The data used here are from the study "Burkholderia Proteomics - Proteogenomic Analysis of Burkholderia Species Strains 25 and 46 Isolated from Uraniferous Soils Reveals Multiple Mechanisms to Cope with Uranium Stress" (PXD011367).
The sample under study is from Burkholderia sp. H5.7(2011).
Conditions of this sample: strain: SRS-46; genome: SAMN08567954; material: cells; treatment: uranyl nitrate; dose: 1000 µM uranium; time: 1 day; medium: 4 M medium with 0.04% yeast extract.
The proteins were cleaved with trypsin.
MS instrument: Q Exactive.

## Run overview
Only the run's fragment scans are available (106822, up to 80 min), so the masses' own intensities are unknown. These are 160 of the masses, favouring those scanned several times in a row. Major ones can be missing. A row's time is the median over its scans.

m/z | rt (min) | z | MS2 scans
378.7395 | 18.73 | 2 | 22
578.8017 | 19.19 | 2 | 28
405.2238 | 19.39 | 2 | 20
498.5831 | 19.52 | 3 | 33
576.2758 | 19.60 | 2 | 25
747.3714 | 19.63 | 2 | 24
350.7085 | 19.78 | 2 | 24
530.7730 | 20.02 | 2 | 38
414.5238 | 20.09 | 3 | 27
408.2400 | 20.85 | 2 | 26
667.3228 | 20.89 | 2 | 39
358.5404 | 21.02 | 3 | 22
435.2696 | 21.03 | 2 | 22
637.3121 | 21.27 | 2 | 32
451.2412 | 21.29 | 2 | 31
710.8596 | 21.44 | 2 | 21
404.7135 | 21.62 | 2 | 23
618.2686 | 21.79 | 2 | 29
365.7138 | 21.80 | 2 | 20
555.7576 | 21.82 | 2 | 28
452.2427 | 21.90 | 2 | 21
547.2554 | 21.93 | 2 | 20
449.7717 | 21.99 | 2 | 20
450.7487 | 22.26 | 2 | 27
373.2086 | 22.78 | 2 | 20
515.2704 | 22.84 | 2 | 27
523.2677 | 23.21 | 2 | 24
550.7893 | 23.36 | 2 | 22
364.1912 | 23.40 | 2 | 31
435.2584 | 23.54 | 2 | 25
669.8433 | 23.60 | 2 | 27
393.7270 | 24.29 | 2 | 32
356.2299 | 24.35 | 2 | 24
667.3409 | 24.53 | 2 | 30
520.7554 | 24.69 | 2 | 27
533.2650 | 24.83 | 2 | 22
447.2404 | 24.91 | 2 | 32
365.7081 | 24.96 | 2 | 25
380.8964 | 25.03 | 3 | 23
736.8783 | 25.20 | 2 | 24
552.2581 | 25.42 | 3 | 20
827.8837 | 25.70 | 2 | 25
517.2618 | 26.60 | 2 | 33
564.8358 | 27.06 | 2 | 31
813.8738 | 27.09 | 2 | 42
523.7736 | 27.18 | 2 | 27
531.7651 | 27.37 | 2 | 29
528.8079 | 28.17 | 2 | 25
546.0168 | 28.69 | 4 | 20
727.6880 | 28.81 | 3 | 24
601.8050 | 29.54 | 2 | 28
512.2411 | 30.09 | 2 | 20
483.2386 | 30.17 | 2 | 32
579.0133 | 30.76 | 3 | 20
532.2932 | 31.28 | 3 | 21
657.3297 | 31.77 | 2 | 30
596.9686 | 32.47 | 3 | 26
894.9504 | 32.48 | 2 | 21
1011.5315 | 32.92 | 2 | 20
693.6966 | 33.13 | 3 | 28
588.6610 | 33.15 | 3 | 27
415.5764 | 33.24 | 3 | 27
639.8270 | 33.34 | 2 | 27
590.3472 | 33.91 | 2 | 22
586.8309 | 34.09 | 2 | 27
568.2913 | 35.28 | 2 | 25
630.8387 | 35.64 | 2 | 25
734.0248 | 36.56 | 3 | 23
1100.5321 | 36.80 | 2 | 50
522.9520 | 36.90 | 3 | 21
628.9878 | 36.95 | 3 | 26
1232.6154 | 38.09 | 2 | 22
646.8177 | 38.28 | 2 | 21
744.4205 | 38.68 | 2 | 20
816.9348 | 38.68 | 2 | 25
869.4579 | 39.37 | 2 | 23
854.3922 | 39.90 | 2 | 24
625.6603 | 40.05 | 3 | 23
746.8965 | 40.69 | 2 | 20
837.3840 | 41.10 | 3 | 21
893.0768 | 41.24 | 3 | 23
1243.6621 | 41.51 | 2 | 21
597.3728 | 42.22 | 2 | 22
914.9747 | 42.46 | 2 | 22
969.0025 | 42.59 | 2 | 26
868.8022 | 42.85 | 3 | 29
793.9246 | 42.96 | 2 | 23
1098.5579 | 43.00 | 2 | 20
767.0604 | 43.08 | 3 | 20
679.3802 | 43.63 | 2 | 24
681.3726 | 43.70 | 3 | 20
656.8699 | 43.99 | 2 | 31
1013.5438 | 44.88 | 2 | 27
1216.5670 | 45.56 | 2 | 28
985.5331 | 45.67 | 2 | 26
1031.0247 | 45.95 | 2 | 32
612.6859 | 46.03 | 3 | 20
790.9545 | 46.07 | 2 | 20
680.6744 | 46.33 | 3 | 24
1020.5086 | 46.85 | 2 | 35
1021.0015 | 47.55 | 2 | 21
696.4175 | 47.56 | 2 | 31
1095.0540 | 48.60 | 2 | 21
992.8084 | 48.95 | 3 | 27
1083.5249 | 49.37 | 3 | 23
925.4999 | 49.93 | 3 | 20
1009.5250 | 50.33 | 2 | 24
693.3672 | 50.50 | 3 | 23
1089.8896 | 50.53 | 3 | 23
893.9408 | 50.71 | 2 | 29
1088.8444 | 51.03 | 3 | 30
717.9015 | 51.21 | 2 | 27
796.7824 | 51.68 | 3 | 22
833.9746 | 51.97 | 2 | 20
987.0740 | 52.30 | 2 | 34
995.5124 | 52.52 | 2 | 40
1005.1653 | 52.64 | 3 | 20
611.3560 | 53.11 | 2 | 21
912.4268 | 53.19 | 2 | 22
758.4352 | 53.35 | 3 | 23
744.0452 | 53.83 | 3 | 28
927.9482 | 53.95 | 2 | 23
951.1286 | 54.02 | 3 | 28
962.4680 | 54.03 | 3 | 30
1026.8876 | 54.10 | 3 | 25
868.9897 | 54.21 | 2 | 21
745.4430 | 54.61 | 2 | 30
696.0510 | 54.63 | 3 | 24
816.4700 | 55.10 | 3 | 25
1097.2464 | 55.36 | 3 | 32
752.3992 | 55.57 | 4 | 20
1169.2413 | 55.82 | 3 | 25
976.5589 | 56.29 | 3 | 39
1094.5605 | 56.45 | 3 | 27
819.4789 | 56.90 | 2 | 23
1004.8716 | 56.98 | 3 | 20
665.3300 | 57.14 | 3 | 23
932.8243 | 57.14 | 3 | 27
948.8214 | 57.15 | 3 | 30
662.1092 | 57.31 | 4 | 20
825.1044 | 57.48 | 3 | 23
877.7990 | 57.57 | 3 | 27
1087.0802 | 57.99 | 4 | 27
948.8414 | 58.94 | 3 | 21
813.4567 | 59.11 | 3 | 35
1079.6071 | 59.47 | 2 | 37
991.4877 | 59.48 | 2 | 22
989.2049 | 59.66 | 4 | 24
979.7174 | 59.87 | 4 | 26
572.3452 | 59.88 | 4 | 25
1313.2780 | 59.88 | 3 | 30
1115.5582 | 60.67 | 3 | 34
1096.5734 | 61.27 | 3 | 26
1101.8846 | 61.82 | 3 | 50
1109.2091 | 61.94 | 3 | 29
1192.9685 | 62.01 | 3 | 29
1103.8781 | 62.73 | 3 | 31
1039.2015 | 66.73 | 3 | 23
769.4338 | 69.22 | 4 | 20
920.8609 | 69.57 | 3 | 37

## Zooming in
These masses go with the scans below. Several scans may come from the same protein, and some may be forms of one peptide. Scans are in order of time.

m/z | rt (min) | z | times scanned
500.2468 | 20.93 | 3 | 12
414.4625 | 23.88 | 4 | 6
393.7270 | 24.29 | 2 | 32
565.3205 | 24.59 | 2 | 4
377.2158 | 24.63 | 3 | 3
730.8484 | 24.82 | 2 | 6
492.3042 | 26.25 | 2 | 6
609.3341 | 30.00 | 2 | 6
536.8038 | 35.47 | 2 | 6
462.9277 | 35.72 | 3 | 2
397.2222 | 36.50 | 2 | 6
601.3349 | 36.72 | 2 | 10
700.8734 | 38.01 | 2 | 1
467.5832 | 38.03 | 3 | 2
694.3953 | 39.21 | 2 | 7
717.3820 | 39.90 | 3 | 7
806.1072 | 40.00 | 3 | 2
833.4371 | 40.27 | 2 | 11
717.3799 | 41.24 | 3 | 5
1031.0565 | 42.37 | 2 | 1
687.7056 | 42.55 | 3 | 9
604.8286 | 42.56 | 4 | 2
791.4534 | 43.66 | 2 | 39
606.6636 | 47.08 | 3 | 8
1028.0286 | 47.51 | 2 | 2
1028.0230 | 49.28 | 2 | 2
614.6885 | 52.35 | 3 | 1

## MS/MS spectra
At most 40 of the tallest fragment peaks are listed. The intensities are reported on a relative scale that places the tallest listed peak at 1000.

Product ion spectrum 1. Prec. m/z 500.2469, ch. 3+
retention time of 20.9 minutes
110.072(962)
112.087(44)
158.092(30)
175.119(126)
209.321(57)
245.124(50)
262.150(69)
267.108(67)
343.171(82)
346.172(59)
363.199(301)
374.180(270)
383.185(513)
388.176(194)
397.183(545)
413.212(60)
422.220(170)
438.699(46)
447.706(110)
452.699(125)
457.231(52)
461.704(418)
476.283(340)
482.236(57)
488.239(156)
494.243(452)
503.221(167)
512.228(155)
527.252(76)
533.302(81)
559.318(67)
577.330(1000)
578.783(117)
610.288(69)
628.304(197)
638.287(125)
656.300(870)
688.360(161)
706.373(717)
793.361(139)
Plausible peptides:
- EGRPSEHETLTSR	99%
Source protein: Polyribonucleotide nucleotidyltransferase (pnp, A0A0J5WN52, Burkholderia cepacia)
Peak labels: 110.072 immonium H | 112.087 immonium R-NH3 | 158.092 y1-NH3+ | 175.119 y1+ | 245.124 y2-NH3+ | 262.150 y2+ | 267.108 internal EH | 343.171 b3+ | 346.172 y3-NH3+ | 363.199 y3+ | 388.176 b7-H2O++ | 397.183 b7++ | 413.212 y7-H2O++ | 422.220 y7++ | 452.699 b8-H2O++ | 457.231 y12+++ | 461.704 b8++ | 476.283 y4+ | 494.243 p-H2O+++ | 503.221 b9-H2O++ | 512.228 b9++ | 527.252 b5+ | 559.318 y5-H2O+ | 577.330 y5+ | 578.783 y10++ | 610.288 b11-H2O++ | 628.304 a6+ | 638.287 b6-H2O+ | 656.300 b6+ | 688.360 y6-H2O+ | 706.373 y6+ | 793.361 b7+

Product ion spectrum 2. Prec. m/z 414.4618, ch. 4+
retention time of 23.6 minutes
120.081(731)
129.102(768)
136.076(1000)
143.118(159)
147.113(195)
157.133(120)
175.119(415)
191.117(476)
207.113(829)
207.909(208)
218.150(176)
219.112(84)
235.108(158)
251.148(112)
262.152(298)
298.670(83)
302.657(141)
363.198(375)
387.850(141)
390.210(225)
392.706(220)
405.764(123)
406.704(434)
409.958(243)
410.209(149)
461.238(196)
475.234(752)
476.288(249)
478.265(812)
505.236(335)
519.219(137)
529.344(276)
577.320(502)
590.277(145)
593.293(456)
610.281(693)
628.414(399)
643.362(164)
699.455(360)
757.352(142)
Compared with scan 1, the neutral mass is about 156.10 Da heavier. Recurring here: scan 1's y1+, y2+, y3+ and y4+. Shifted by that mass, divided by the ion's charge: scan 1's b7++ to 475.234 (b8++ here), b9++ to 590.277 (b10++ here).
Plausible peptides:
- REGRPSEHETLTSR	99%
Source protein: Polyribonucleotide nucleotidyltransferase (pnp, A0A0J5WN52, Burkholderia cepacia)
Peak labels: 175.119 y1+ | 262.152 y2+ | 298.670 b5++ | 363.198 y3+ | 406.704 b7++ | 409.958 p-H2O++++ | 410.209 p-NH3++++ | 475.234 b8++ | 476.288 y4+ | 590.277 b10++

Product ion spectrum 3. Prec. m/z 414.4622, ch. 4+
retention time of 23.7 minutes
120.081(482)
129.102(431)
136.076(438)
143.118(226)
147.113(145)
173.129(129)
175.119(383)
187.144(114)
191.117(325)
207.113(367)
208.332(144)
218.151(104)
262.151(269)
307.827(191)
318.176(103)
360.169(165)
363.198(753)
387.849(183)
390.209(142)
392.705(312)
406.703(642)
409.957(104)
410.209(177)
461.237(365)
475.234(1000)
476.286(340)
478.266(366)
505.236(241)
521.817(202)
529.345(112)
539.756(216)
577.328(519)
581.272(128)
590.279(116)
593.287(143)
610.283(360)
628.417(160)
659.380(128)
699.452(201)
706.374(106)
Same precursor as scan 2 and at about the same time. Shared peaks include that scan's b7++, b8++, b10++, y1+, y2+, y3+ and y4+.
Plausible peptides:
- REGRPSEHETLTSR	99%
Source protein: Polyribonucleotide nucleotidyltransferase (pnp, A0A0J5WN52, Burkholderia cepacia)
Peak labels: 175.119 y1+ | 262.151 y2+ | 360.169 b9+++ | 363.198 y3+ | 406.703 b7++ | 409.957 p-H2O++++ | 410.209 p-NH3++++ | 475.234 b8++ | 476.286 y4+ | 539.756 b9++ | 577.328 y5+ | 581.272 b10-H2O++ | 590.279 b10++ | 706.374 y6+

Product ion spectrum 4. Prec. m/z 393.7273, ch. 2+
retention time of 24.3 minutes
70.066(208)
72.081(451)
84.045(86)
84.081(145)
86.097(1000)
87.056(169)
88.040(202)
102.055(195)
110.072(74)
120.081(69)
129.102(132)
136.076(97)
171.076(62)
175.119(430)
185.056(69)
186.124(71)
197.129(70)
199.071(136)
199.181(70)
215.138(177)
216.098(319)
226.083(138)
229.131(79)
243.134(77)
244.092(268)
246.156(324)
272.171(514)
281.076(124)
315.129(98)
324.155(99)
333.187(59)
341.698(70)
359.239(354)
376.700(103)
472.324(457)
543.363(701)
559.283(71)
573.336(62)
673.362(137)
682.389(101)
Plausible peptides:
- NEALIAR	80%
- something else	20%
Source protein: Polyribonucleotide nucleotidyltransferase (pnp, A0A0J5WN52, Burkholderia cepacia), if the peptide is right
Peak labels: 84.045 immonium E-H2O | 86.097 immonium L/I | 87.056 a1+ | 102.055 immonium E | 175.119 y1+ | 216.098 a2+ | 226.083 b2-H2O+ | 229.131 y2-NH3+ | 244.092 b2+ | 246.156 y2+ | 315.129 b3+ | 359.239 y3+ | 472.324 y4+ | 543.363 y5+

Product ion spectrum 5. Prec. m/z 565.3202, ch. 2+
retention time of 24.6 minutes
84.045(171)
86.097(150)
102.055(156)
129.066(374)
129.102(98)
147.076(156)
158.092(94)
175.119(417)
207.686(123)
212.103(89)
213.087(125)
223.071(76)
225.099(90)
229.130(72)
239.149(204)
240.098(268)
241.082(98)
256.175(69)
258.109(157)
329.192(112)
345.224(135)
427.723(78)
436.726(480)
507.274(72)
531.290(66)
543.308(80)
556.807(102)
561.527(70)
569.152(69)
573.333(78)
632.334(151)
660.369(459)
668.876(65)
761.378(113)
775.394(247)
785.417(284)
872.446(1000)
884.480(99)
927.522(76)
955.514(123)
Plausible peptides:
- VRLETGEVAR	99%
Source protein: Polyribonucleotide nucleotidyltransferase (pnp, A0A0J5WN52, Burkholderia cepacia)
Peak labels: 84.045 immonium E-H2O | 86.097 immonium L/I | 102.055 immonium E | 158.092 y1-NH3+ | 175.119 y1+ | 229.130 y2-NH3+ | 239.149 b2-NH3+ | 256.175 b2+ | 345.224 y3+ | 507.274 y9-NH3++ | 531.290 y5+ | 556.807 p-NH3++ | 632.334 y6+ | 761.378 y7+ | 785.417 b7+ | 884.480 b8+ | 927.522 a9+ | 955.514 b9+

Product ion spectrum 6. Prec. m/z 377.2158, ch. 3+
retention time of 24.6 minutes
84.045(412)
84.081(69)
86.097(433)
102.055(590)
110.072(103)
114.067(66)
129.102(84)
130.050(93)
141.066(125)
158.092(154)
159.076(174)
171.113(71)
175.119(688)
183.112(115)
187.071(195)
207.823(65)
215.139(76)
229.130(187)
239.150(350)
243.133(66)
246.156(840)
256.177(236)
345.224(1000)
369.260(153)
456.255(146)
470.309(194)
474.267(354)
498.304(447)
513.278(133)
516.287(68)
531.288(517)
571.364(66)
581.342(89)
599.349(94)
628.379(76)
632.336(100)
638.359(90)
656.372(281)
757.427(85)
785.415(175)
The same neutral mass as scan 5, at another charge and at about the same time. Shared peaks include scan 5's b2+, b7+, y1+, y3+, y5+ and y6+.
Plausible peptides:
- VRLETGEVAR	99%
Source protein: Polyribonucleotide nucleotidyltransferase (pnp, A0A0J5WN52, Burkholderia cepacia)
Peak labels: 84.045 immonium E-H2O | 86.097 immonium L/I | 102.055 immonium E | 141.066 internal TG-H2O | 158.092 y1-NH3+ | 159.076 internal TG | 171.113 internal VA | 175.119 y1+ | 187.071 internal GE | 215.139 internal LE-CO | 229.130 y2-NH3+ | 239.150 b2-NH3+ | 243.133 internal LE | 246.156 y2+ | 256.177 b2+ | 345.224 y3+ | 369.260 b3+ | 456.255 y4-H2O+ | 470.309 a4+ | 474.267 y4+ | 498.304 b4+ | 513.278 y5-H2O+ | 531.288 y5+ | 581.342 b5-H2O+ | 599.349 b5+ | 628.379 a6+ | 632.336 y6+ | 638.359 b6-H2O+ | 656.372 b6+ | 785.415 b7+

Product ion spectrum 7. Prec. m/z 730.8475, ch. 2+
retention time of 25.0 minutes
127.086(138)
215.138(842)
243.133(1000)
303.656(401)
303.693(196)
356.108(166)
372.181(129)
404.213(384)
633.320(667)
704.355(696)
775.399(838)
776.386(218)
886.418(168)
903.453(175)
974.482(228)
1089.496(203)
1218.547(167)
Plausible peptides:
- LEEDAQAAGTAAADK	99%
Source protein: Polyribonucleotide nucleotidyltransferase (pnp, A0A0J5WN52, Burkholderia cepacia)
Peak labels: 215.138 a2+ | 243.133 b2+ | 372.181 b3+ | 404.213 y4+ | 633.320 y7+ | 704.355 y8+ | 775.399 y9+ | 886.418 y10-NH3+ | 903.453 y10+ | 974.482 y11+ | 1089.496 y12+ | 1218.547 y13+

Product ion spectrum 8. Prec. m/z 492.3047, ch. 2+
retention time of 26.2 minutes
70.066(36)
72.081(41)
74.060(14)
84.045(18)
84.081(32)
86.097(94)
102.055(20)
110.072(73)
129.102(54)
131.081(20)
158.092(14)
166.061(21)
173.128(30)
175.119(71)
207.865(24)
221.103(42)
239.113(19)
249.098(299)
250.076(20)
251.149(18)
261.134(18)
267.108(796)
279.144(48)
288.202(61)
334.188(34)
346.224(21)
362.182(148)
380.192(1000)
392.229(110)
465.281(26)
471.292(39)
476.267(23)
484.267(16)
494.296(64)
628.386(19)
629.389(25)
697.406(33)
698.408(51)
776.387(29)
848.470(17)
Plausible peptides:
- TVRPIEIR	90%
Source protein: Polyribonucleotide nucleotidyltransferase (pnp, A0A0J5WN52, Burkholderia cepacia)
Peak labels: 70.066 immonium P | 72.081 immonium V | 74.060 a1+ | 84.045 immonium E-H2O | 86.097 immonium L/I | 102.055 immonium E | 158.092 y1-NH3+ | 173.128 a2+ | 175.119 y1+ | 288.202 y2+

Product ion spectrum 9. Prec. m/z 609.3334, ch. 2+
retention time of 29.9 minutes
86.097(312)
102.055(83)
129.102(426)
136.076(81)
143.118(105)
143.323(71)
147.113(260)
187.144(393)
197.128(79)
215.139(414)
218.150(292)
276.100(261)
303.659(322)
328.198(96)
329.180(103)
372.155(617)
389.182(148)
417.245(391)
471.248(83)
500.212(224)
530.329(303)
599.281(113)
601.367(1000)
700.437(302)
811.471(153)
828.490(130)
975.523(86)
Plausible peptides:
- EIM[Oxidation]QVALAQAK	99%
Source protein: Polyribonucleotide nucleotidyltransferase (pnp, A0A0J5WN52, Burkholderia cepacia)
Peak labels: 86.097 immonium L/I | 102.055 a1+ | 129.102 y1-H2O+ | 147.113 y1+ | 215.139 a2+ | 218.150 y2+ | 276.100 internal M[Oxidation]Q | 328.198 y3-H2O+ | 329.180 y3-NH3+ | 372.155 b3-H2O+ | 389.182 internal IM[Oxidation]Q | 417.245 y4+ | 500.212 b4-H2O+ | 530.329 y5+ | 599.281 b5-H2O+ | 601.367 y6+ | 700.437 y7+ | 811.471 y8-NH3+ | 828.490 y8+ | 975.523 y9+

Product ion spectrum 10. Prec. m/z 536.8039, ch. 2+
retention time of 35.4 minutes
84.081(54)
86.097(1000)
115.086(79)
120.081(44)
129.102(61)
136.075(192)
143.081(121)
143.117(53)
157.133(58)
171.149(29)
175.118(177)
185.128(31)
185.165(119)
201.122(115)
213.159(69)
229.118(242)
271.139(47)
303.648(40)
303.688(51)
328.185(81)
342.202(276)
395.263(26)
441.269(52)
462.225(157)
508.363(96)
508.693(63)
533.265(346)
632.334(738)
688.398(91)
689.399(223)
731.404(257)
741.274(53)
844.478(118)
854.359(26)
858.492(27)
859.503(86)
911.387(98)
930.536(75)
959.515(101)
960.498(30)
Plausible peptides:
- LDLVVAGTER	99%
Source protein: Polyribonucleotide nucleotidyltransferase (pnp, A0A0J5WN52, Burkholderia cepacia)
Peak labels: 86.097 immonium L/I | 175.118 y1+ | 185.165 internal LV-CO | 201.122 a2+ | 213.159 internal LV | 229.118 b2+ | 328.185 internal DLV | 342.202 b3+ | 441.269 b4+ | 462.225 y4+ | 533.265 y5+ | 632.334 y6+ | 731.404 y7+ | 844.478 y8+ | 959.515 y9+

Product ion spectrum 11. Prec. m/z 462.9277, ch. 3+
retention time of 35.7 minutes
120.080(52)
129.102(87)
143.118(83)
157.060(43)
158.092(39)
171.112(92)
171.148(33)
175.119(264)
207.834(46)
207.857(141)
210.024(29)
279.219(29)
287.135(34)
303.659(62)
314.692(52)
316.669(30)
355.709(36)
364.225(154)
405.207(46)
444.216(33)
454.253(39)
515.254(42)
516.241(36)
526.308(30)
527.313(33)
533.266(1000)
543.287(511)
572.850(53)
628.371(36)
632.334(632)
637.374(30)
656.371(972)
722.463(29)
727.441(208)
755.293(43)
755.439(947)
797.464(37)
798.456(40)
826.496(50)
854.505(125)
Relative to scan 10, the neutral mass is about 314.17 Da heavier. Recurring here: that scan's y1+, y5+ and y6+. Shifted by that mass: that scan's b2+ to 543.287 (b5+ here), b3+ to 656.371 (b6+ here), b4+ to 755.439 (b7+ here).
Plausible peptides:
- ASRLDLVVAGTER	99%
Source protein: a variant or close relative of Polyribonucleotide nucleotidyltransferase (pnp, A0A0J5WN52, Burkholderia cepacia)
Peak labels: 143.118 internal VA-CO | 158.092 b3++ | 171.112 internal VA | 175.119 y1+ | 287.135 y2-NH3+ | 316.669 y6++ | 405.207 y3+ | 444.216 y4-H2O+ | 515.254 y5-H2O+ | 516.241 y5-NH3+ | 533.266 y5+ | 543.287 b5+ | 628.371 a6+ | 632.334 y6+ | 656.371 b6+ | 727.441 a7+ | 755.439 b7+ | 854.505 b8+

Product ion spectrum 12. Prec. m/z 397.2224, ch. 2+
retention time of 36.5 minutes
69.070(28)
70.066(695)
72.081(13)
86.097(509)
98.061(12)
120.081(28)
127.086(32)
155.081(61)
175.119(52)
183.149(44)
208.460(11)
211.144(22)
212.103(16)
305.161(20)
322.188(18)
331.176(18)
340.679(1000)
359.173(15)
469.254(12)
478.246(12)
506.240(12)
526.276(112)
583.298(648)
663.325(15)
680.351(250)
Plausible peptides:
- IPGGFFR	99%
Source protein: Polyribonucleotide nucleotidyltransferase (pnp, A0A0J5WN52, Burkholderia cepacia)
Peak labels: 70.066 immonium P | 86.097 immonium L/I | 120.081 immonium F | 127.086 internal PG-CO | 155.081 internal PG | 175.119 y1+ | 183.149 a2+ | 211.144 b2+ | 212.103 internal PGG | 305.161 y2-NH3+ | 322.188 y2+ | 340.679 y6++ | 359.173 internal PGGF | 469.254 y3+ | 506.240 internal PGGFF | 526.276 y4+ | 583.298 y5+ | 663.325 y6-NH3+ | 680.351 y6+

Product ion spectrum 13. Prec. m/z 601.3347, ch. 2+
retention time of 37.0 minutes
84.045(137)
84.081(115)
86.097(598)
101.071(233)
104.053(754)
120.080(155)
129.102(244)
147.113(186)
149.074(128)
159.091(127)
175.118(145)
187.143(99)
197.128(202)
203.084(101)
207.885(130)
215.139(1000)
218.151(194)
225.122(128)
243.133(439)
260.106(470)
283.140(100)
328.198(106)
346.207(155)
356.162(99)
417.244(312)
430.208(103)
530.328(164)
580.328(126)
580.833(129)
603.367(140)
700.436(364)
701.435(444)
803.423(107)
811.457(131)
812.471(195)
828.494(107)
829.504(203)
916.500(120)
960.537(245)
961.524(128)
Relative to scan 9, this peptide measures about 16.00 Da lighter. Recurring here: that scan's y1+, y2+, y4+, y5+, y7+ and y8+.
Plausible peptides:
- EIMQVALAQAK	99%
Source protein: Polyribonucleotide nucleotidyltransferase (pnp, A0A0J5WN52, Burkholderia cepacia)
Peak labels: 84.045 immonium E-H2O | 84.081 immonium K-NH3 | 86.097 immonium L/I | 101.071 immonium Q | 104.053 immonium M | 129.102 y1-H2O+ | 147.113 y1+ | 215.139 a2+ | 218.151 y2+ | 225.122 b2-H2O+ | 243.133 b2+ | 260.106 internal MQ | 328.198 y3-H2O+ | 346.207 y3+ | 356.162 b3-H2O+ | 417.244 y4+ | 530.328 y5+ | 700.436 y7+ | 811.457 y8-NH3+ | 828.494 y8+

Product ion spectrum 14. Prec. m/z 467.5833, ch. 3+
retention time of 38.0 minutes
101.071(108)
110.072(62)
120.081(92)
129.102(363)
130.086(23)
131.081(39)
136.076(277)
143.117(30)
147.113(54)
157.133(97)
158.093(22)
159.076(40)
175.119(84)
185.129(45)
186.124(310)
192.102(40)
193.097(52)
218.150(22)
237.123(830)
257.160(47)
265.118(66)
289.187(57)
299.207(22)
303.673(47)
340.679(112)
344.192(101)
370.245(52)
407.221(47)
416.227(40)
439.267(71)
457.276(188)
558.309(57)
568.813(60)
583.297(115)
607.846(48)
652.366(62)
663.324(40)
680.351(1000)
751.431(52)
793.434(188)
Compared with scan 12, the neutral mass is about 607.30 Da heavier. The peaks in common include scan 12's y1+, y5+, y6+ and y6++.
Plausible peptides:
- TYSAGKIPGGFFR	90%
Source protein: Polyribonucleotide nucleotidyltransferase (pnp, A0A0J5WN52, Burkholderia cepacia)
Peak labels: 120.081 immonium F | 131.081 internal SA-CO | 136.076 immonium Y | 158.093 y1-NH3+ | 159.076 internal SA | 175.119 y1+ | 186.124 internal GK | 237.123 a2+ | 257.160 internal AGK | 265.118 b2+ | 299.207 internal GKI | 340.679 y6++ | 344.192 internal SAGK | 370.245 internal AGKI | 568.813 y11++ | 583.297 y5+ | 663.324 y6-NH3+ | 680.351 y6+ | 793.434 y7+

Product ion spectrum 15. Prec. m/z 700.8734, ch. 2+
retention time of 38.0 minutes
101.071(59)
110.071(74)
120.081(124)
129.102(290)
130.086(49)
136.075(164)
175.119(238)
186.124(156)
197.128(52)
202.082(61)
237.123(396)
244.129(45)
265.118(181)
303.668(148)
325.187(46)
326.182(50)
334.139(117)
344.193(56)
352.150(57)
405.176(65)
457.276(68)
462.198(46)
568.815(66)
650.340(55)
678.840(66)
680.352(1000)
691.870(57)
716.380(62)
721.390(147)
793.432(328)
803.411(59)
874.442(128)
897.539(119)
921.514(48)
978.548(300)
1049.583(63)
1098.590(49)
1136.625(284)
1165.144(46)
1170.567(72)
Same neutral mass as scan 14, at another charge and at about the same time. The peaks in common include scan 14's b2+, y1+, y6+, y7+ and y11++.
Plausible peptides:
- TYSAGKIPGGFFR	99%
Source protein: Polyribonucleotide nucleotidyltransferase (pnp, A0A0J5WN52, Burkholderia cepacia)
Peak labels: 120.081 immonium F | 136.075 immonium Y | 175.119 y1+ | 186.124 internal GK | 237.123 a2+ | 265.118 b2+ | 325.187 internal IPGG | 334.139 b3-H2O+ | 344.193 internal SAGK | 352.150 b3+ | 405.176 b4-H2O+ | 462.198 b5-H2O+ | 568.815 y11++ | 650.340 y12++ | 680.352 y6+ | 691.870 p-H2O++ | 721.390 b7+ | 793.432 y7+ | 921.514 y8+ | 978.548 y9+ | 1049.583 y10+ | 1136.625 y11+

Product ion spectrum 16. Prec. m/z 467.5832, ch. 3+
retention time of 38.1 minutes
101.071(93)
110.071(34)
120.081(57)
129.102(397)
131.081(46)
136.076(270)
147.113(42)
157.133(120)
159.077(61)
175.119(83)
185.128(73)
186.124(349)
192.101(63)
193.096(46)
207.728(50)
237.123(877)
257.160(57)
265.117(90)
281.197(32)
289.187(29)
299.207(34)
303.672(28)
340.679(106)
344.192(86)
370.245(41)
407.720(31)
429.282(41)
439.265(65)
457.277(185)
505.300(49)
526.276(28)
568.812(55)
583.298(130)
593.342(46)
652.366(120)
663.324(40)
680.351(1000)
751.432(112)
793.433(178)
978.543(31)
Same precursor as scan 14 and at about the same time. Shared peaks include that scan's b2+, y1+, y5+, y6+, y6++, y7+ and y11++.
Plausible peptides:
- TYSAGKIPGGFFR	99%
Source protein: Polyribonucleotide nucleotidyltransferase (pnp, A0A0J5WN52, Burkholderia cepacia)
Peak labels: 120.081 immonium F | 131.081 internal SA-CO | 136.076 immonium Y | 159.077 internal SA | 175.119 y1+ | 186.124 internal GK | 237.123 a2+ | 257.160 internal AGK | 265.117 b2+ | 299.207 internal GKI | 340.679 y6++ | 344.192 internal SAGK | 370.245 internal AGKI | 526.276 y4+ | 568.812 y11++ | 583.298 y5+ | 663.324 y6-NH3+ | 680.351 y6+ | 793.433 y7+ | 978.543 y9+

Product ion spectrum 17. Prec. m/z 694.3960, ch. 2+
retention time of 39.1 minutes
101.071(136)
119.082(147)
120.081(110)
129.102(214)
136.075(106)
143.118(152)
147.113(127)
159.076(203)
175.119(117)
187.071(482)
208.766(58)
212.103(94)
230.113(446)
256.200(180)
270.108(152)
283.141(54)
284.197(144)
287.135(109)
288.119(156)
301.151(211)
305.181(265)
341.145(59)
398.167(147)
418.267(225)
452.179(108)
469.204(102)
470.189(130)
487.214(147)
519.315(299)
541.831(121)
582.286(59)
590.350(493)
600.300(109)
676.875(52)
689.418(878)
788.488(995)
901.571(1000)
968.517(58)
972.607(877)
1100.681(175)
Plausible peptides:
- GETQALVVATLGTK	99%
Source protein: Polyribonucleotide nucleotidyltransferase (pnp, A0A0J5WN52, Burkholderia cepacia)
Peak labels: 101.071 immonium Q | 129.102 y1-H2O+ | 147.113 y1+ | 159.076 a2+ | 187.071 b2+ | 212.103 internal TQ-H2O | 230.113 internal TQ | 270.108 b3-H2O+ | 283.141 internal TQA-H2O | 284.197 internal ALV | 288.119 b3+ | 301.151 internal TQA | 305.181 y3+ | 398.167 b4-H2O+ | 418.267 y4+ | 469.204 b5-H2O+ | 470.189 b5-NH3+ | 487.214 b5+ | 519.315 y5+ | 541.831 y11-H2O++ | 582.286 b6-H2O+ | 590.350 y6+ | 600.300 b6+ | 689.418 y7+ | 788.488 y8+ | 901.571 y9+ | 972.607 y10+

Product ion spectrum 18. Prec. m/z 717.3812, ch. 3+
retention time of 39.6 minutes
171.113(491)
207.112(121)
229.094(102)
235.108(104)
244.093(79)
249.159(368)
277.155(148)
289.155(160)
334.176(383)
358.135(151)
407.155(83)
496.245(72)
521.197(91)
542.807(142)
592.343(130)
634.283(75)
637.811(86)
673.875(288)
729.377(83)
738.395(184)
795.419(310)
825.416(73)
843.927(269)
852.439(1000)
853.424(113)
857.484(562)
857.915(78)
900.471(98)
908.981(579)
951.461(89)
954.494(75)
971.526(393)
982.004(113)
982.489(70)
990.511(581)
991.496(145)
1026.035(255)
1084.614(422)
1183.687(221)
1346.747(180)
Plausible peptides:
- VAYID[Carbamidomethyl]NAYVLNPTRDQIK	70%
- something else	30%
Source protein: Polyribonucleotide nucleotidyltransferase (pnp, A0A0J5WN52, Burkholderia cepacia), if the peptide is right
Peak labels: 171.113 b2+ | 207.112 internal AY-CO | 235.108 internal AY | 244.093 internal DQ | 249.159 internal YI-CO | 277.155 internal YI | 334.176 b3+ | 358.135 internal D[Carbamidomethyl]NA | 521.197 internal D[Carbamidomethyl]NAY | 542.807 y9++ | 592.343 y10++ | 673.875 y11++ | 843.927 y14-NH3++ | 852.439 y14++ | 857.484 y7+ | 900.471 y15-NH3++ | 908.981 y15++ | 954.494 y8-NH3+ | 971.526 y8+ | 982.004 y16-NH3++ | 990.511 y16++ | 1026.035 y17++ | 1084.614 y9+ | 1183.687 y10+ | 1346.747 y11+

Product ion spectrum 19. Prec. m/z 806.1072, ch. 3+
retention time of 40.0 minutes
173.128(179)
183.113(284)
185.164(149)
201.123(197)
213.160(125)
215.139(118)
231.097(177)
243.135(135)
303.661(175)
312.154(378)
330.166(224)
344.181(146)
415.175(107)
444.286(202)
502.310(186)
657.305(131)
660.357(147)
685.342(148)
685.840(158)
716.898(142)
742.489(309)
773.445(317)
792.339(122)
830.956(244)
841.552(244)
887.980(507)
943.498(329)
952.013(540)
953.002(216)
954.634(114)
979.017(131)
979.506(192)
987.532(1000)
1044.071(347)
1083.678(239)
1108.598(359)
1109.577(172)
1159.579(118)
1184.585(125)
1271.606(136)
Plausible peptides:
- VTELAQNDLLAAYQLRDKQAR	99%
Source protein: Polyribonucleotide nucleotidyltransferase (pnp, A0A0J5WN52, Burkholderia cepacia)
Peak labels: 173.128 a2+ | 183.113 b2-H2O+ | 201.123 b2+ | 215.139 internal EL-CO | 231.097 internal TE | 243.135 internal EL | 312.154 b3-H2O+ | 330.166 b3+ | 344.181 internal TEL | 502.310 y4+ | 660.357 y11++ | 716.898 y12++ | 773.445 y6+ | 830.956 y14++ | 887.980 y15++ | 943.498 y16-NH3++ | 952.013 y16++ | 979.017 y17-NH3++ | 987.532 y17++ | 1044.071 y18++ | 1108.598 y19++
Likely co-fragmented peptide: VGEEIEIVGIKPTVK/2 at m/z 805.97, with 657.305 b6+ | 841.552 y8+ | 954.634 y9+ | 1083.678 y10+

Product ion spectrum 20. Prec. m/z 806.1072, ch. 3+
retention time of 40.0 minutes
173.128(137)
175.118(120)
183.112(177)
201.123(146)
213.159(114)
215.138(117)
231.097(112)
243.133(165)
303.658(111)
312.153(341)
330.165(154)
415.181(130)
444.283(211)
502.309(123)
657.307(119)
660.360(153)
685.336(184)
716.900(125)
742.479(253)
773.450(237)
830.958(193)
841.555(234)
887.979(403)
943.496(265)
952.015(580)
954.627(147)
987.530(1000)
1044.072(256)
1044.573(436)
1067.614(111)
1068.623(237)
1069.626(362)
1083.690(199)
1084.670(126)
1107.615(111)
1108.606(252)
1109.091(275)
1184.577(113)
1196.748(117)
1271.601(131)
Same precursor as scan 19 and at about the same time. Shared peaks include scan 19's y11++, y12++, y14++, y15++, y16++, y17++, y18++ and y19++.
Plausible peptides:
- VTELAQNDLLAAYQLRDKQAR	98%
Source protein: Polyribonucleotide nucleotidyltransferase (pnp, A0A0J5WN52, Burkholderia cepacia)
Peak labels: 173.128 a2+ | 175.118 y1+ | 183.112 b2-H2O+ | 201.123 b2+ | 215.138 internal EL-CO | 231.097 internal TE | 243.133 internal EL | 312.153 b3-H2O+ | 330.165 b3+ | 502.309 y4+ | 660.360 y11++ | 716.900 y12++ | 830.958 y14++ | 887.979 y15++ | 943.496 y16-NH3++ | 952.015 y16++ | 987.530 y17++ | 1044.072 y18++ | 1044.573 y18++ M+1 | 1108.606 y19++
Likely co-fragmented peptide: VGEEIEIVGIKPTVK/2 at m/z 805.97, with 415.181 b4+ | 444.283 y4+ | 657.307 b6+ | 742.479 y7+ | 841.555 y8+ | 954.627 y9+

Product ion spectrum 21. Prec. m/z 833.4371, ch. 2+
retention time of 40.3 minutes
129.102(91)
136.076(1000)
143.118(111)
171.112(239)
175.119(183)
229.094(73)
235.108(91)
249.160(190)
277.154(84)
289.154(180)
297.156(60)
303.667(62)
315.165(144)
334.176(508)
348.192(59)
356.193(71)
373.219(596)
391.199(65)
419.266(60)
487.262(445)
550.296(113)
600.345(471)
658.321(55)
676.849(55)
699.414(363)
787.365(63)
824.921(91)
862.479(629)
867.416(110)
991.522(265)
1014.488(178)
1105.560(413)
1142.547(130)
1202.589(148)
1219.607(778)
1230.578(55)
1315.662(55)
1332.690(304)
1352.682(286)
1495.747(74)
Plausible peptides:
- VAYID[Carbamidomethyl]NAYVLNPTR	70%
- something else	30%
Source protein: Polyribonucleotide nucleotidyltransferase (pnp, A0A0J5WN52, Burkholderia cepacia), if the peptide is right
Peak labels: 136.076 immonium Y | 143.118 a2+ | 171.112 b2+ | 175.119 y1+ | 235.108 internal AY | 249.160 internal YI-CO | 277.154 internal YI | 334.176 b3+ | 348.192 internal AYI | 356.193 y3-NH3+ | 373.219 y3+ | 487.262 y4+ | 600.345 y5+ | 699.414 y6+ | 787.365 b7-NH3+ | 824.921 p-NH3++ | 862.479 y7+ | 1202.589 y10-NH3+ | 1219.607 y10+ | 1315.662 y11-NH3+ | 1332.690 y11+ | 1495.747 y12+

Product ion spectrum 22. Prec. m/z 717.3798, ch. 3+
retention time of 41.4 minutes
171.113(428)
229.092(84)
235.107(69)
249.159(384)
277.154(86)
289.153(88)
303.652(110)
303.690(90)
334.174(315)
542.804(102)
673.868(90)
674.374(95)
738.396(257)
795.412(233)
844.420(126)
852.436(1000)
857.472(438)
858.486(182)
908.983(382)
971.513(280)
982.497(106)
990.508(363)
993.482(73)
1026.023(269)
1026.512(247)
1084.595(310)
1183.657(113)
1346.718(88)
Plausible peptides:
- VAYID[Carbamidomethyl]NAYVLNPTRDQIK	70%
- something else	30%
Source protein: Polyribonucleotide nucleotidyltransferase (pnp, A0A0J5WN52, Burkholderia cepacia), if the peptide is right
Peak labels: 171.113 b2+ | 235.107 internal AY | 249.159 internal YI-CO | 277.154 internal YI | 334.174 b3+ | 542.804 y9++ | 673.868 y11++ | 674.374 y11++ M+1 | 852.436 y14++ | 857.472 y7+ | 908.983 y15++ | 971.513 y8+ | 990.508 y16++ | 993.482 b17-H2O++ | 1026.023 y17++ | 1084.595 y9+ | 1183.657 y10+ | 1346.718 y11+

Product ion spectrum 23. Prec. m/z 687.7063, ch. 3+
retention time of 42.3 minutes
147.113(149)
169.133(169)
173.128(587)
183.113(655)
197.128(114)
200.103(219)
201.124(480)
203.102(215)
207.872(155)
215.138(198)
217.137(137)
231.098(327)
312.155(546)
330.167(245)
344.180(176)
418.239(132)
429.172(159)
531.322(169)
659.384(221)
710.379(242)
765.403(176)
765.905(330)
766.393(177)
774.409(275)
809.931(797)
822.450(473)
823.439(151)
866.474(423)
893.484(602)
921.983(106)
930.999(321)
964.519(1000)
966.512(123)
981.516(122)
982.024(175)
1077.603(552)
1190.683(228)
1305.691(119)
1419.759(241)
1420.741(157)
Compared with scan 19, this peptide measures about 355.20 Da lighter. The peaks in common include that scan's b2+ and b3+. Shifted by that mass, divided by the ion's charge: that scan's y4+ to 147.113 (y1+ here), y6+ to 418.239 (y3+ here), y15++ to 710.379 (y12++ here), y16++ to 774.409 (y13++ here), y17++ to 809.931 (y14++ here).
Plausible peptides:
- VTELAQNDLLAAYQLRDK	99%
Source protein: Polyribonucleotide nucleotidyltransferase (pnp, A0A0J5WN52, Burkholderia cepacia)
Peak labels: 147.113 y1+ | 173.128 a2+ | 183.113 b2-H2O+ | 200.103 internal AQ | 201.124 b2+ | 203.102 internal TE-CO | 231.098 internal TE | 312.155 b3-H2O+ | 330.167 b3+ | 344.180 internal TEL | 418.239 y3+ | 429.172 internal AQND | 531.322 y4+ | 659.384 y5+ | 710.379 y12++ | 765.403 y13-H2O++ | 765.905 y13-NH3++ | 774.409 y13++ | 809.931 y14++ | 822.450 y6+ | 866.474 y15++ | 893.484 y7+ | 921.983 y16-H2O++ | 930.999 y16++ | 964.519 y8+ | 981.516 y17++ | 982.024 y17++ M+1 | 1077.603 y9+ | 1190.683 y10+ | 1419.759 y12+

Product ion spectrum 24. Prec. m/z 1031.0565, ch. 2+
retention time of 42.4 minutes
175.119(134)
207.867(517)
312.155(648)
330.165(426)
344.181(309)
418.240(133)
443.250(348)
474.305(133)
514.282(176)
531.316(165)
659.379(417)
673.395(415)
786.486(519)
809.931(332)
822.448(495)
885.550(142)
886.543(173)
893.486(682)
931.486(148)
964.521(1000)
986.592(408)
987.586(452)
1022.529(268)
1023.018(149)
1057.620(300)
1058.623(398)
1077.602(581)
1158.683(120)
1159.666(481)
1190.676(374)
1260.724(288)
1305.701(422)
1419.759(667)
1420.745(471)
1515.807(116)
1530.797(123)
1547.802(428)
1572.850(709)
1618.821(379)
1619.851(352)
Same neutral mass as scan 23, at another charge and at about the same time. The peaks in common include that scan's y5+, y6+, y7+, y8+, y9+, y10+, y12+ and y14++.
Plausible peptides:
- VTELAQNDLLAAYQLRDK	99%
Source protein: Polyribonucleotide nucleotidyltransferase (pnp, A0A0J5WN52, Burkholderia cepacia)
Peak labels: 312.155 b3-H2O+ | 330.165 b3+ | 344.181 internal TEL | 418.240 y3+ | 443.250 b4+ | 514.282 b5+ | 531.316 y4+ | 659.379 y5+ | 809.931 y14++ | 822.448 y6+ | 893.486 y7+ | 964.521 y8+ | 1022.529 p-NH3++ | 1077.602 y9+ | 1190.676 y10+ | 1305.701 y11+ | 1419.759 y12+ | 1530.797 b14+ | 1547.802 y13+

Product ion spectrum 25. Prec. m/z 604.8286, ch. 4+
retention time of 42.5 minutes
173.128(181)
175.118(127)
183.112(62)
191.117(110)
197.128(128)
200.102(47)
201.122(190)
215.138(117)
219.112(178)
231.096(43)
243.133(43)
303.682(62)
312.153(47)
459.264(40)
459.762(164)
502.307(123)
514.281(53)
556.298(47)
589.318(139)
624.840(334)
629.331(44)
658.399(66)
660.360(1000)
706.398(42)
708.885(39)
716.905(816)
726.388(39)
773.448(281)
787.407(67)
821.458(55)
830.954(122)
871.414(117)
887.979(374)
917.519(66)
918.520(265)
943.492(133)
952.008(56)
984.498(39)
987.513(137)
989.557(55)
Same neutral mass as scan 19, in a different charge state, but 3 min later. The peaks in common include scan 19's b2+, y4+, y11++, y12++, y14++, y15++, y16++ and y17++.
Plausible peptides:
- VTELAQNDLLAAYQLRDKQAR	98%
Source protein: Polyribonucleotide nucleotidyltransferase (pnp, A0A0J5WN52, Burkholderia cepacia)
Peak labels: 173.128 a2+ | 175.118 y1+ | 183.112 b2-H2O+ | 200.102 internal AQ | 201.122 b2+ | 215.138 internal EL-CO | 231.096 internal TE | 243.133 internal EL | 312.153 b3-H2O+ | 502.307 y4+ | 514.281 b5+ | 589.318 y9++ | 624.840 y10++ | 660.360 y11++ | 716.905 y12++ | 830.954 y14++ | 871.414 b8+ | 887.979 y15++ | 943.492 y16-NH3++ | 952.008 y16++ | 984.498 b9+ | 987.513 y17++

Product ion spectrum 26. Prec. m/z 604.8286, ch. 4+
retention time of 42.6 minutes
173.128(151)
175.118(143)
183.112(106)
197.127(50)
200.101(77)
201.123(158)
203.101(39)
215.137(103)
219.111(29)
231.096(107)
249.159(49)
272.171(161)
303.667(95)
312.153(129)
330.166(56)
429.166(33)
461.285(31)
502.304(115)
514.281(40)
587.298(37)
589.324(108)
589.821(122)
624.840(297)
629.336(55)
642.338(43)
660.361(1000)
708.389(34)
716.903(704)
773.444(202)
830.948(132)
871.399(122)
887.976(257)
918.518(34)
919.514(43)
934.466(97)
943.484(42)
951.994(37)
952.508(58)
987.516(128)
The same precursor as scan 25 and at about the same time. Shared peaks include scan 25's y9++, y10++, y11++, y12++, y14++, y15++, y16++ and y17++.
Plausible peptides:
- VTELAQNDLLAAYQLRDKQAR	99%
Source protein: Polyribonucleotide nucleotidyltransferase (pnp, A0A0J5WN52, Burkholderia cepacia)
Peak labels: 173.128 a2+ | 175.118 y1+ | 183.112 b2-H2O+ | 200.101 internal AQ | 201.123 b2+ | 203.101 internal TE-CO | 231.096 internal TE | 312.153 b3-H2O+ | 330.166 b3+ | 502.304 y4+ | 514.281 b5+ | 589.324 y9++ | 589.821 y9++ M+1 | 624.840 y10++ | 642.338 b6+ | 660.361 y11++ | 708.389 y12-NH3++ | 716.903 y12++ | 773.444 y6+ | 830.948 y14++ | 871.399 b8+ | 887.976 y15++ | 943.484 y16-NH3++ | 951.994 y16++ | 987.516 y17++

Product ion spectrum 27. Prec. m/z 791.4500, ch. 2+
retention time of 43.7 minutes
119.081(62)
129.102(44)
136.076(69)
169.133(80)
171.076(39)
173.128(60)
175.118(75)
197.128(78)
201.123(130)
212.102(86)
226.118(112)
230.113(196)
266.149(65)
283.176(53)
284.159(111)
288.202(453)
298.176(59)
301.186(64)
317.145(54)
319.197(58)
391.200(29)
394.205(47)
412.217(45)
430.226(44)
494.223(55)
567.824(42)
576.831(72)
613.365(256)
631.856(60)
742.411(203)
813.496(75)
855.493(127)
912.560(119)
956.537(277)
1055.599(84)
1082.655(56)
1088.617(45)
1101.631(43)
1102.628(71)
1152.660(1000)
Plausible peptides:
- LSTQPVTIEPLDIR	99%
Source protein: SnoaL-like domain-containing protein (BGV66_04960, A0A105LWJ0, Burkholderia ubonensis)
Peak labels: 169.133 internal PV-CO | 173.128 a2+ | 175.118 y1+ | 197.128 internal PV | 201.123 b2+ | 212.102 internal TQ-H2O | 226.118 internal QP | 230.113 internal TQ | 284.159 b3-H2O+ | 288.202 y2+ | 298.176 internal PVT | 317.145 internal STQ | 412.217 b4-H2O+ | 430.226 b4+ | 567.824 y10-H2O++ | 576.831 y10++ | 613.365 y5+ | 631.856 y11-H2O++ | 742.411 y6+ | 855.493 y7+ | 956.537 y8+ | 1055.599 y9+ | 1152.660 y10+

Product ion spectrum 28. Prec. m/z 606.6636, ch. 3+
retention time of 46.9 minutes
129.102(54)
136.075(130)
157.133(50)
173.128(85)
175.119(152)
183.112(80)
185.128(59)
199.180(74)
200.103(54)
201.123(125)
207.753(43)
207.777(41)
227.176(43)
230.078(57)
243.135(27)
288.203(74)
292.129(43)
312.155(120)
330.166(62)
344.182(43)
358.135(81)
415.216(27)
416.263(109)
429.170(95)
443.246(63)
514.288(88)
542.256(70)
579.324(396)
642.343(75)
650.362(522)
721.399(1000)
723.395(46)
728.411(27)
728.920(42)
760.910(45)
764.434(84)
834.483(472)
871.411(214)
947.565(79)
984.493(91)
Against scan 23, this peptide measures about 243.13 Da lighter. Recurring here: scan 23's b2+ and b3+. Moved by the same mass: that scan's y5+ to 416.263 (y3+ here), y6+ to 579.324 (y4+ here), y7+ to 650.362 (y5+ here), y8+ to 721.399 (y6+ here), y9+ to 834.483 (y7+ here).
Plausible peptides:
- VTELAQNDLLAAYQLR	99%
Source protein: Polyribonucleotide nucleotidyltransferase (pnp, A0A0J5WN52, Burkholderia cepacia)
Peak labels: 136.075 immonium Y | 157.133 internal LA-CO | 173.128 a2+ | 175.119 y1+ | 183.112 b2-H2O+ | 185.128 internal LA | 199.180 internal LL-CO | 200.103 internal AQ | 201.123 b2+ | 227.176 internal LL | 230.078 internal ND | 243.135 internal EL | 288.203 y2+ | 292.129 internal YQ | 312.155 b3-H2O+ | 330.166 b3+ | 344.182 internal TEL | 358.135 internal QND | 415.216 internal TELA | 416.263 y3+ | 429.170 internal AQND | 443.246 b4+ | 514.288 b5+ | 579.324 y4+ | 642.343 b6+ | 650.362 y5+ | 721.399 y6+ | 834.483 y7+ | 871.411 b8+ | 947.565 y8+ | 984.493 b9+

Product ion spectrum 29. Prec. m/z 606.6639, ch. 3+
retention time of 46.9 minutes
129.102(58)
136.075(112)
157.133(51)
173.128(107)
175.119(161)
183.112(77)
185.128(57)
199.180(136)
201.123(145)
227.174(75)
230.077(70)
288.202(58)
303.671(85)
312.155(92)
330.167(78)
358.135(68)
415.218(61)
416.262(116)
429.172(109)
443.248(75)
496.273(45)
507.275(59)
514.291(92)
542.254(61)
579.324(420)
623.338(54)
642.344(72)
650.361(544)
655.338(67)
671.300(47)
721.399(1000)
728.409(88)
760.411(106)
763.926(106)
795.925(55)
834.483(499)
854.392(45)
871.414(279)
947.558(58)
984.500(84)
Same precursor as scan 28 and at about the same time. The peaks in common include scan 28's y1+, y2+, y3+, y4+, y5+, y6+, y7+ and y8+.
Plausible peptides:
- VTELAQNDLLAAYQLR	99%
Source protein: Polyribonucleotide nucleotidyltransferase (pnp, A0A0J5WN52, Burkholderia cepacia)
Peak labels: 136.075 immonium Y | 157.133 internal LA-CO | 173.128 a2+ | 175.119 y1+ | 183.112 b2-H2O+ | 185.128 internal LA | 199.180 internal LL-CO | 201.123 b2+ | 227.174 internal LL | 230.077 internal ND | 288.202 y2+ | 312.155 b3-H2O+ | 330.167 b3+ | 358.135 internal QND | 415.218 internal TELA | 416.262 y3+ | 429.172 internal AQND | 443.248 b4+ | 496.273 b5-H2O+ | 514.291 b5+ | 579.324 y4+ | 642.344 b6+ | 650.361 y5+ | 721.399 y6+ | 834.483 y7+ | 854.392 b8-NH3+ | 871.414 b8+ | 947.558 y8+ | 984.500 b9+

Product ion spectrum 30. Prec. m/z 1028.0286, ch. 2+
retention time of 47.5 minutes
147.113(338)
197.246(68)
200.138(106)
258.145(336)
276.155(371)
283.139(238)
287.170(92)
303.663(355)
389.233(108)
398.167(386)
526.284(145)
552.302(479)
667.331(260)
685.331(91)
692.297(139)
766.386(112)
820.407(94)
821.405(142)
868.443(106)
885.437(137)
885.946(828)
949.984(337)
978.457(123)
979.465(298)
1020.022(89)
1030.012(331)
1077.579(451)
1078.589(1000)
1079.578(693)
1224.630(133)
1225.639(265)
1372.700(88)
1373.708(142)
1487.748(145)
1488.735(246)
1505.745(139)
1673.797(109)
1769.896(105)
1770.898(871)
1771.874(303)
Plausible peptides:
- SAKPGQDFFPLTVDYLEK	50%
- SAKPGQDFFPLTVDYIEK	50%
Source protein: Polyribonucleotide nucleotidyltransferase (pnp, A0A0J5WN52, Burkholderia cepacia)
Peak labels for the leading candidate: 147.113 y1+ | 258.145 y2-H2O+ | 276.155 y2+ | 283.139 internal PGQ | 287.170 b3+ | 389.233 y3+ | 398.167 internal PGQD | 526.284 internal PLTVD | 552.302 y4+ | 667.331 y5+ | 692.297 internal PGQDFF | 766.386 y6+ | 978.457 b9+ | 1077.579 y9+ | 1224.630 y10+

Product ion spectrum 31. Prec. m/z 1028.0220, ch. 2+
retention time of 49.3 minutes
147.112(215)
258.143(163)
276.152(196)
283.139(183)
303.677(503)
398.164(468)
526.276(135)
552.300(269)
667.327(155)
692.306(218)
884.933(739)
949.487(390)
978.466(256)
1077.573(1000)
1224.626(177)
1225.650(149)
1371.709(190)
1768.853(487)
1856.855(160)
Plausible peptides:
- SAKPGQDFFPLTVDYLEK	45%
- SAKPGQDFFPLTVDYIEK	45%
Source protein: Polyribonucleotide nucleotidyltransferase (pnp, A0A0J5WN52, Burkholderia cepacia)
Peak labels for the leading candidate: 147.112 y1+ | 258.143 y2-H2O+ | 276.152 y2+ | 283.139 internal PGQ | 398.164 internal PGQD | 552.300 y4+ | 667.327 y5+ | 884.933 y15++ | 978.466 b9+ | 1077.573 y9+ | 1224.626 y10+ | 1371.709 y11+ | 1768.853 y15+

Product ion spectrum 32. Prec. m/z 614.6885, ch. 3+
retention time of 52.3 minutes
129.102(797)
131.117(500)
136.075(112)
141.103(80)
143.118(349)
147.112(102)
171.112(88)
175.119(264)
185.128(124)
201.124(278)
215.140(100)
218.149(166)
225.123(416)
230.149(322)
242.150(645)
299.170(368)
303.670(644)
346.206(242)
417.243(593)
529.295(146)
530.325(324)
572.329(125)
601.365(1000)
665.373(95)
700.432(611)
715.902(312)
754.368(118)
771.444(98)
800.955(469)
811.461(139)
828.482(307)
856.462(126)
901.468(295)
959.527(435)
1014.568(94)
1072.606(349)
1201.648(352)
Compared with scan 13, the neutral mass is about 640.39 Da heavier. Shared peaks include that scan's y1+, y2+, y3+, y4+, y5+, y7+ and y8+.
Plausible peptides:
- IQGITKEIMQVALAQAK	99%
Source protein: Polyribonucleotide nucleotidyltransferase (pnp, A0A0J5WN52, Burkholderia cepacia)
Peak labels: 129.102 y1-H2O+ | 143.118 internal GI-CO | 147.112 y1+ | 171.112 internal GI | 185.128 internal AL | 201.124 y2-NH3+ | 215.140 internal IT | 218.149 y2+ | 225.123 b2-NH3+ | 230.149 internal TK | 242.150 b2+ | 299.170 b3+ | 346.206 y3+ | 417.243 y4+ | 530.325 y5+ | 601.365 y6+ | 665.373 y12++ | 700.432 y7+ | 715.902 y13++ | 800.955 y15++ | 811.461 y8-NH3+ | 828.482 y8+ | 856.462 y16-NH3++ | 959.527 y9+ | 1014.568 b9+ | 1072.606 y10+ | 1201.648 y11+

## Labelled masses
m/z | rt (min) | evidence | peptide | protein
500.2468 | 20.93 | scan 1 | EGRPSEHETLTSR | pnp
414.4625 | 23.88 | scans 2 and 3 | REGRPSEHETLTSR | pnp
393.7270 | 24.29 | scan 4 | NEALIAR (uncertain) | pnp, if the peptide is right
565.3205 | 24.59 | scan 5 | VRLETGEVAR | pnp
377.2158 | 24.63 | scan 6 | VRLETGEVAR | pnp
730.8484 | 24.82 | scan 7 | LEEDAQAAGTAAADK | pnp
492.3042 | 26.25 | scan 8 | TVRPIEIR | pnp
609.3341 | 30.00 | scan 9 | EIM[Oxidation]QVALAQAK | pnp
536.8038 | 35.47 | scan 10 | LDLVVAGTER | pnp
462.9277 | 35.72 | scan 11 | ASRLDLVVAGTER | a variant or close relative of pnp
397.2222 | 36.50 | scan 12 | IPGGFFR | pnp
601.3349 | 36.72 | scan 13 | EIMQVALAQAK | pnp
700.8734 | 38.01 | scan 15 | TYSAGKIPGGFFR | pnp
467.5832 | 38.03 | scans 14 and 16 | TYSAGKIPGGFFR | pnp
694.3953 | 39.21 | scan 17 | GETQALVVATLGTK | pnp
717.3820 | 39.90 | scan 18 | VAYID[Carbamidomethyl]NAYVLNPTRDQIK (uncertain) | pnp, if the peptide is right
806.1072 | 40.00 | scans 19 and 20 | VTELAQNDLLAAYQLRDKQAR | pnp
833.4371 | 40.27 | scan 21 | VAYID[Carbamidomethyl]NAYVLNPTR (uncertain) | pnp, if the peptide is right
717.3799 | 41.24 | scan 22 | VAYID[Carbamidomethyl]NAYVLNPTRDQIK (uncertain) | pnp, if the peptide is right
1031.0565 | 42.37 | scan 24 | VTELAQNDLLAAYQLRDK | pnp
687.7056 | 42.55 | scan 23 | VTELAQNDLLAAYQLRDK | pnp
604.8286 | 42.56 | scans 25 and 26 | VTELAQNDLLAAYQLRDKQAR | pnp
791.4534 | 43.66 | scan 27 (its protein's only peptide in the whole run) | LSTQPVTIEPLDIR | SnoaL-like domain-containing protein (A0A105LWJ0) (rests on one peptide)
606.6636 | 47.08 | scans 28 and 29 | VTELAQNDLLAAYQLR | pnp
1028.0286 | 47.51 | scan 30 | SAKPGQDFFPLTVDYLEK (I or L uncertain) | pnp
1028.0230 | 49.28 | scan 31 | SAKPGQDFFPLTVDYLEK (I or L uncertain) | pnp
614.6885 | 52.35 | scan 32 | IQGITKEIMQVALAQAK | pnp

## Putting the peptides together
- Scans 1, 2, 3, 5, 6, 7, 8, 9, 10, 11, 12, 13, 14, 15, 16, 17, 19, 20, 23, 24, 25, 26, 28, 29, 30, 31 and 32: 16 peptides of Polyribonucleotide nucleotidyltransferase (pnp, A0A0J5WN52, Burkholderia cepacia) or of its close relatives. Scans 4, 18, 21 and 22 may belong here too.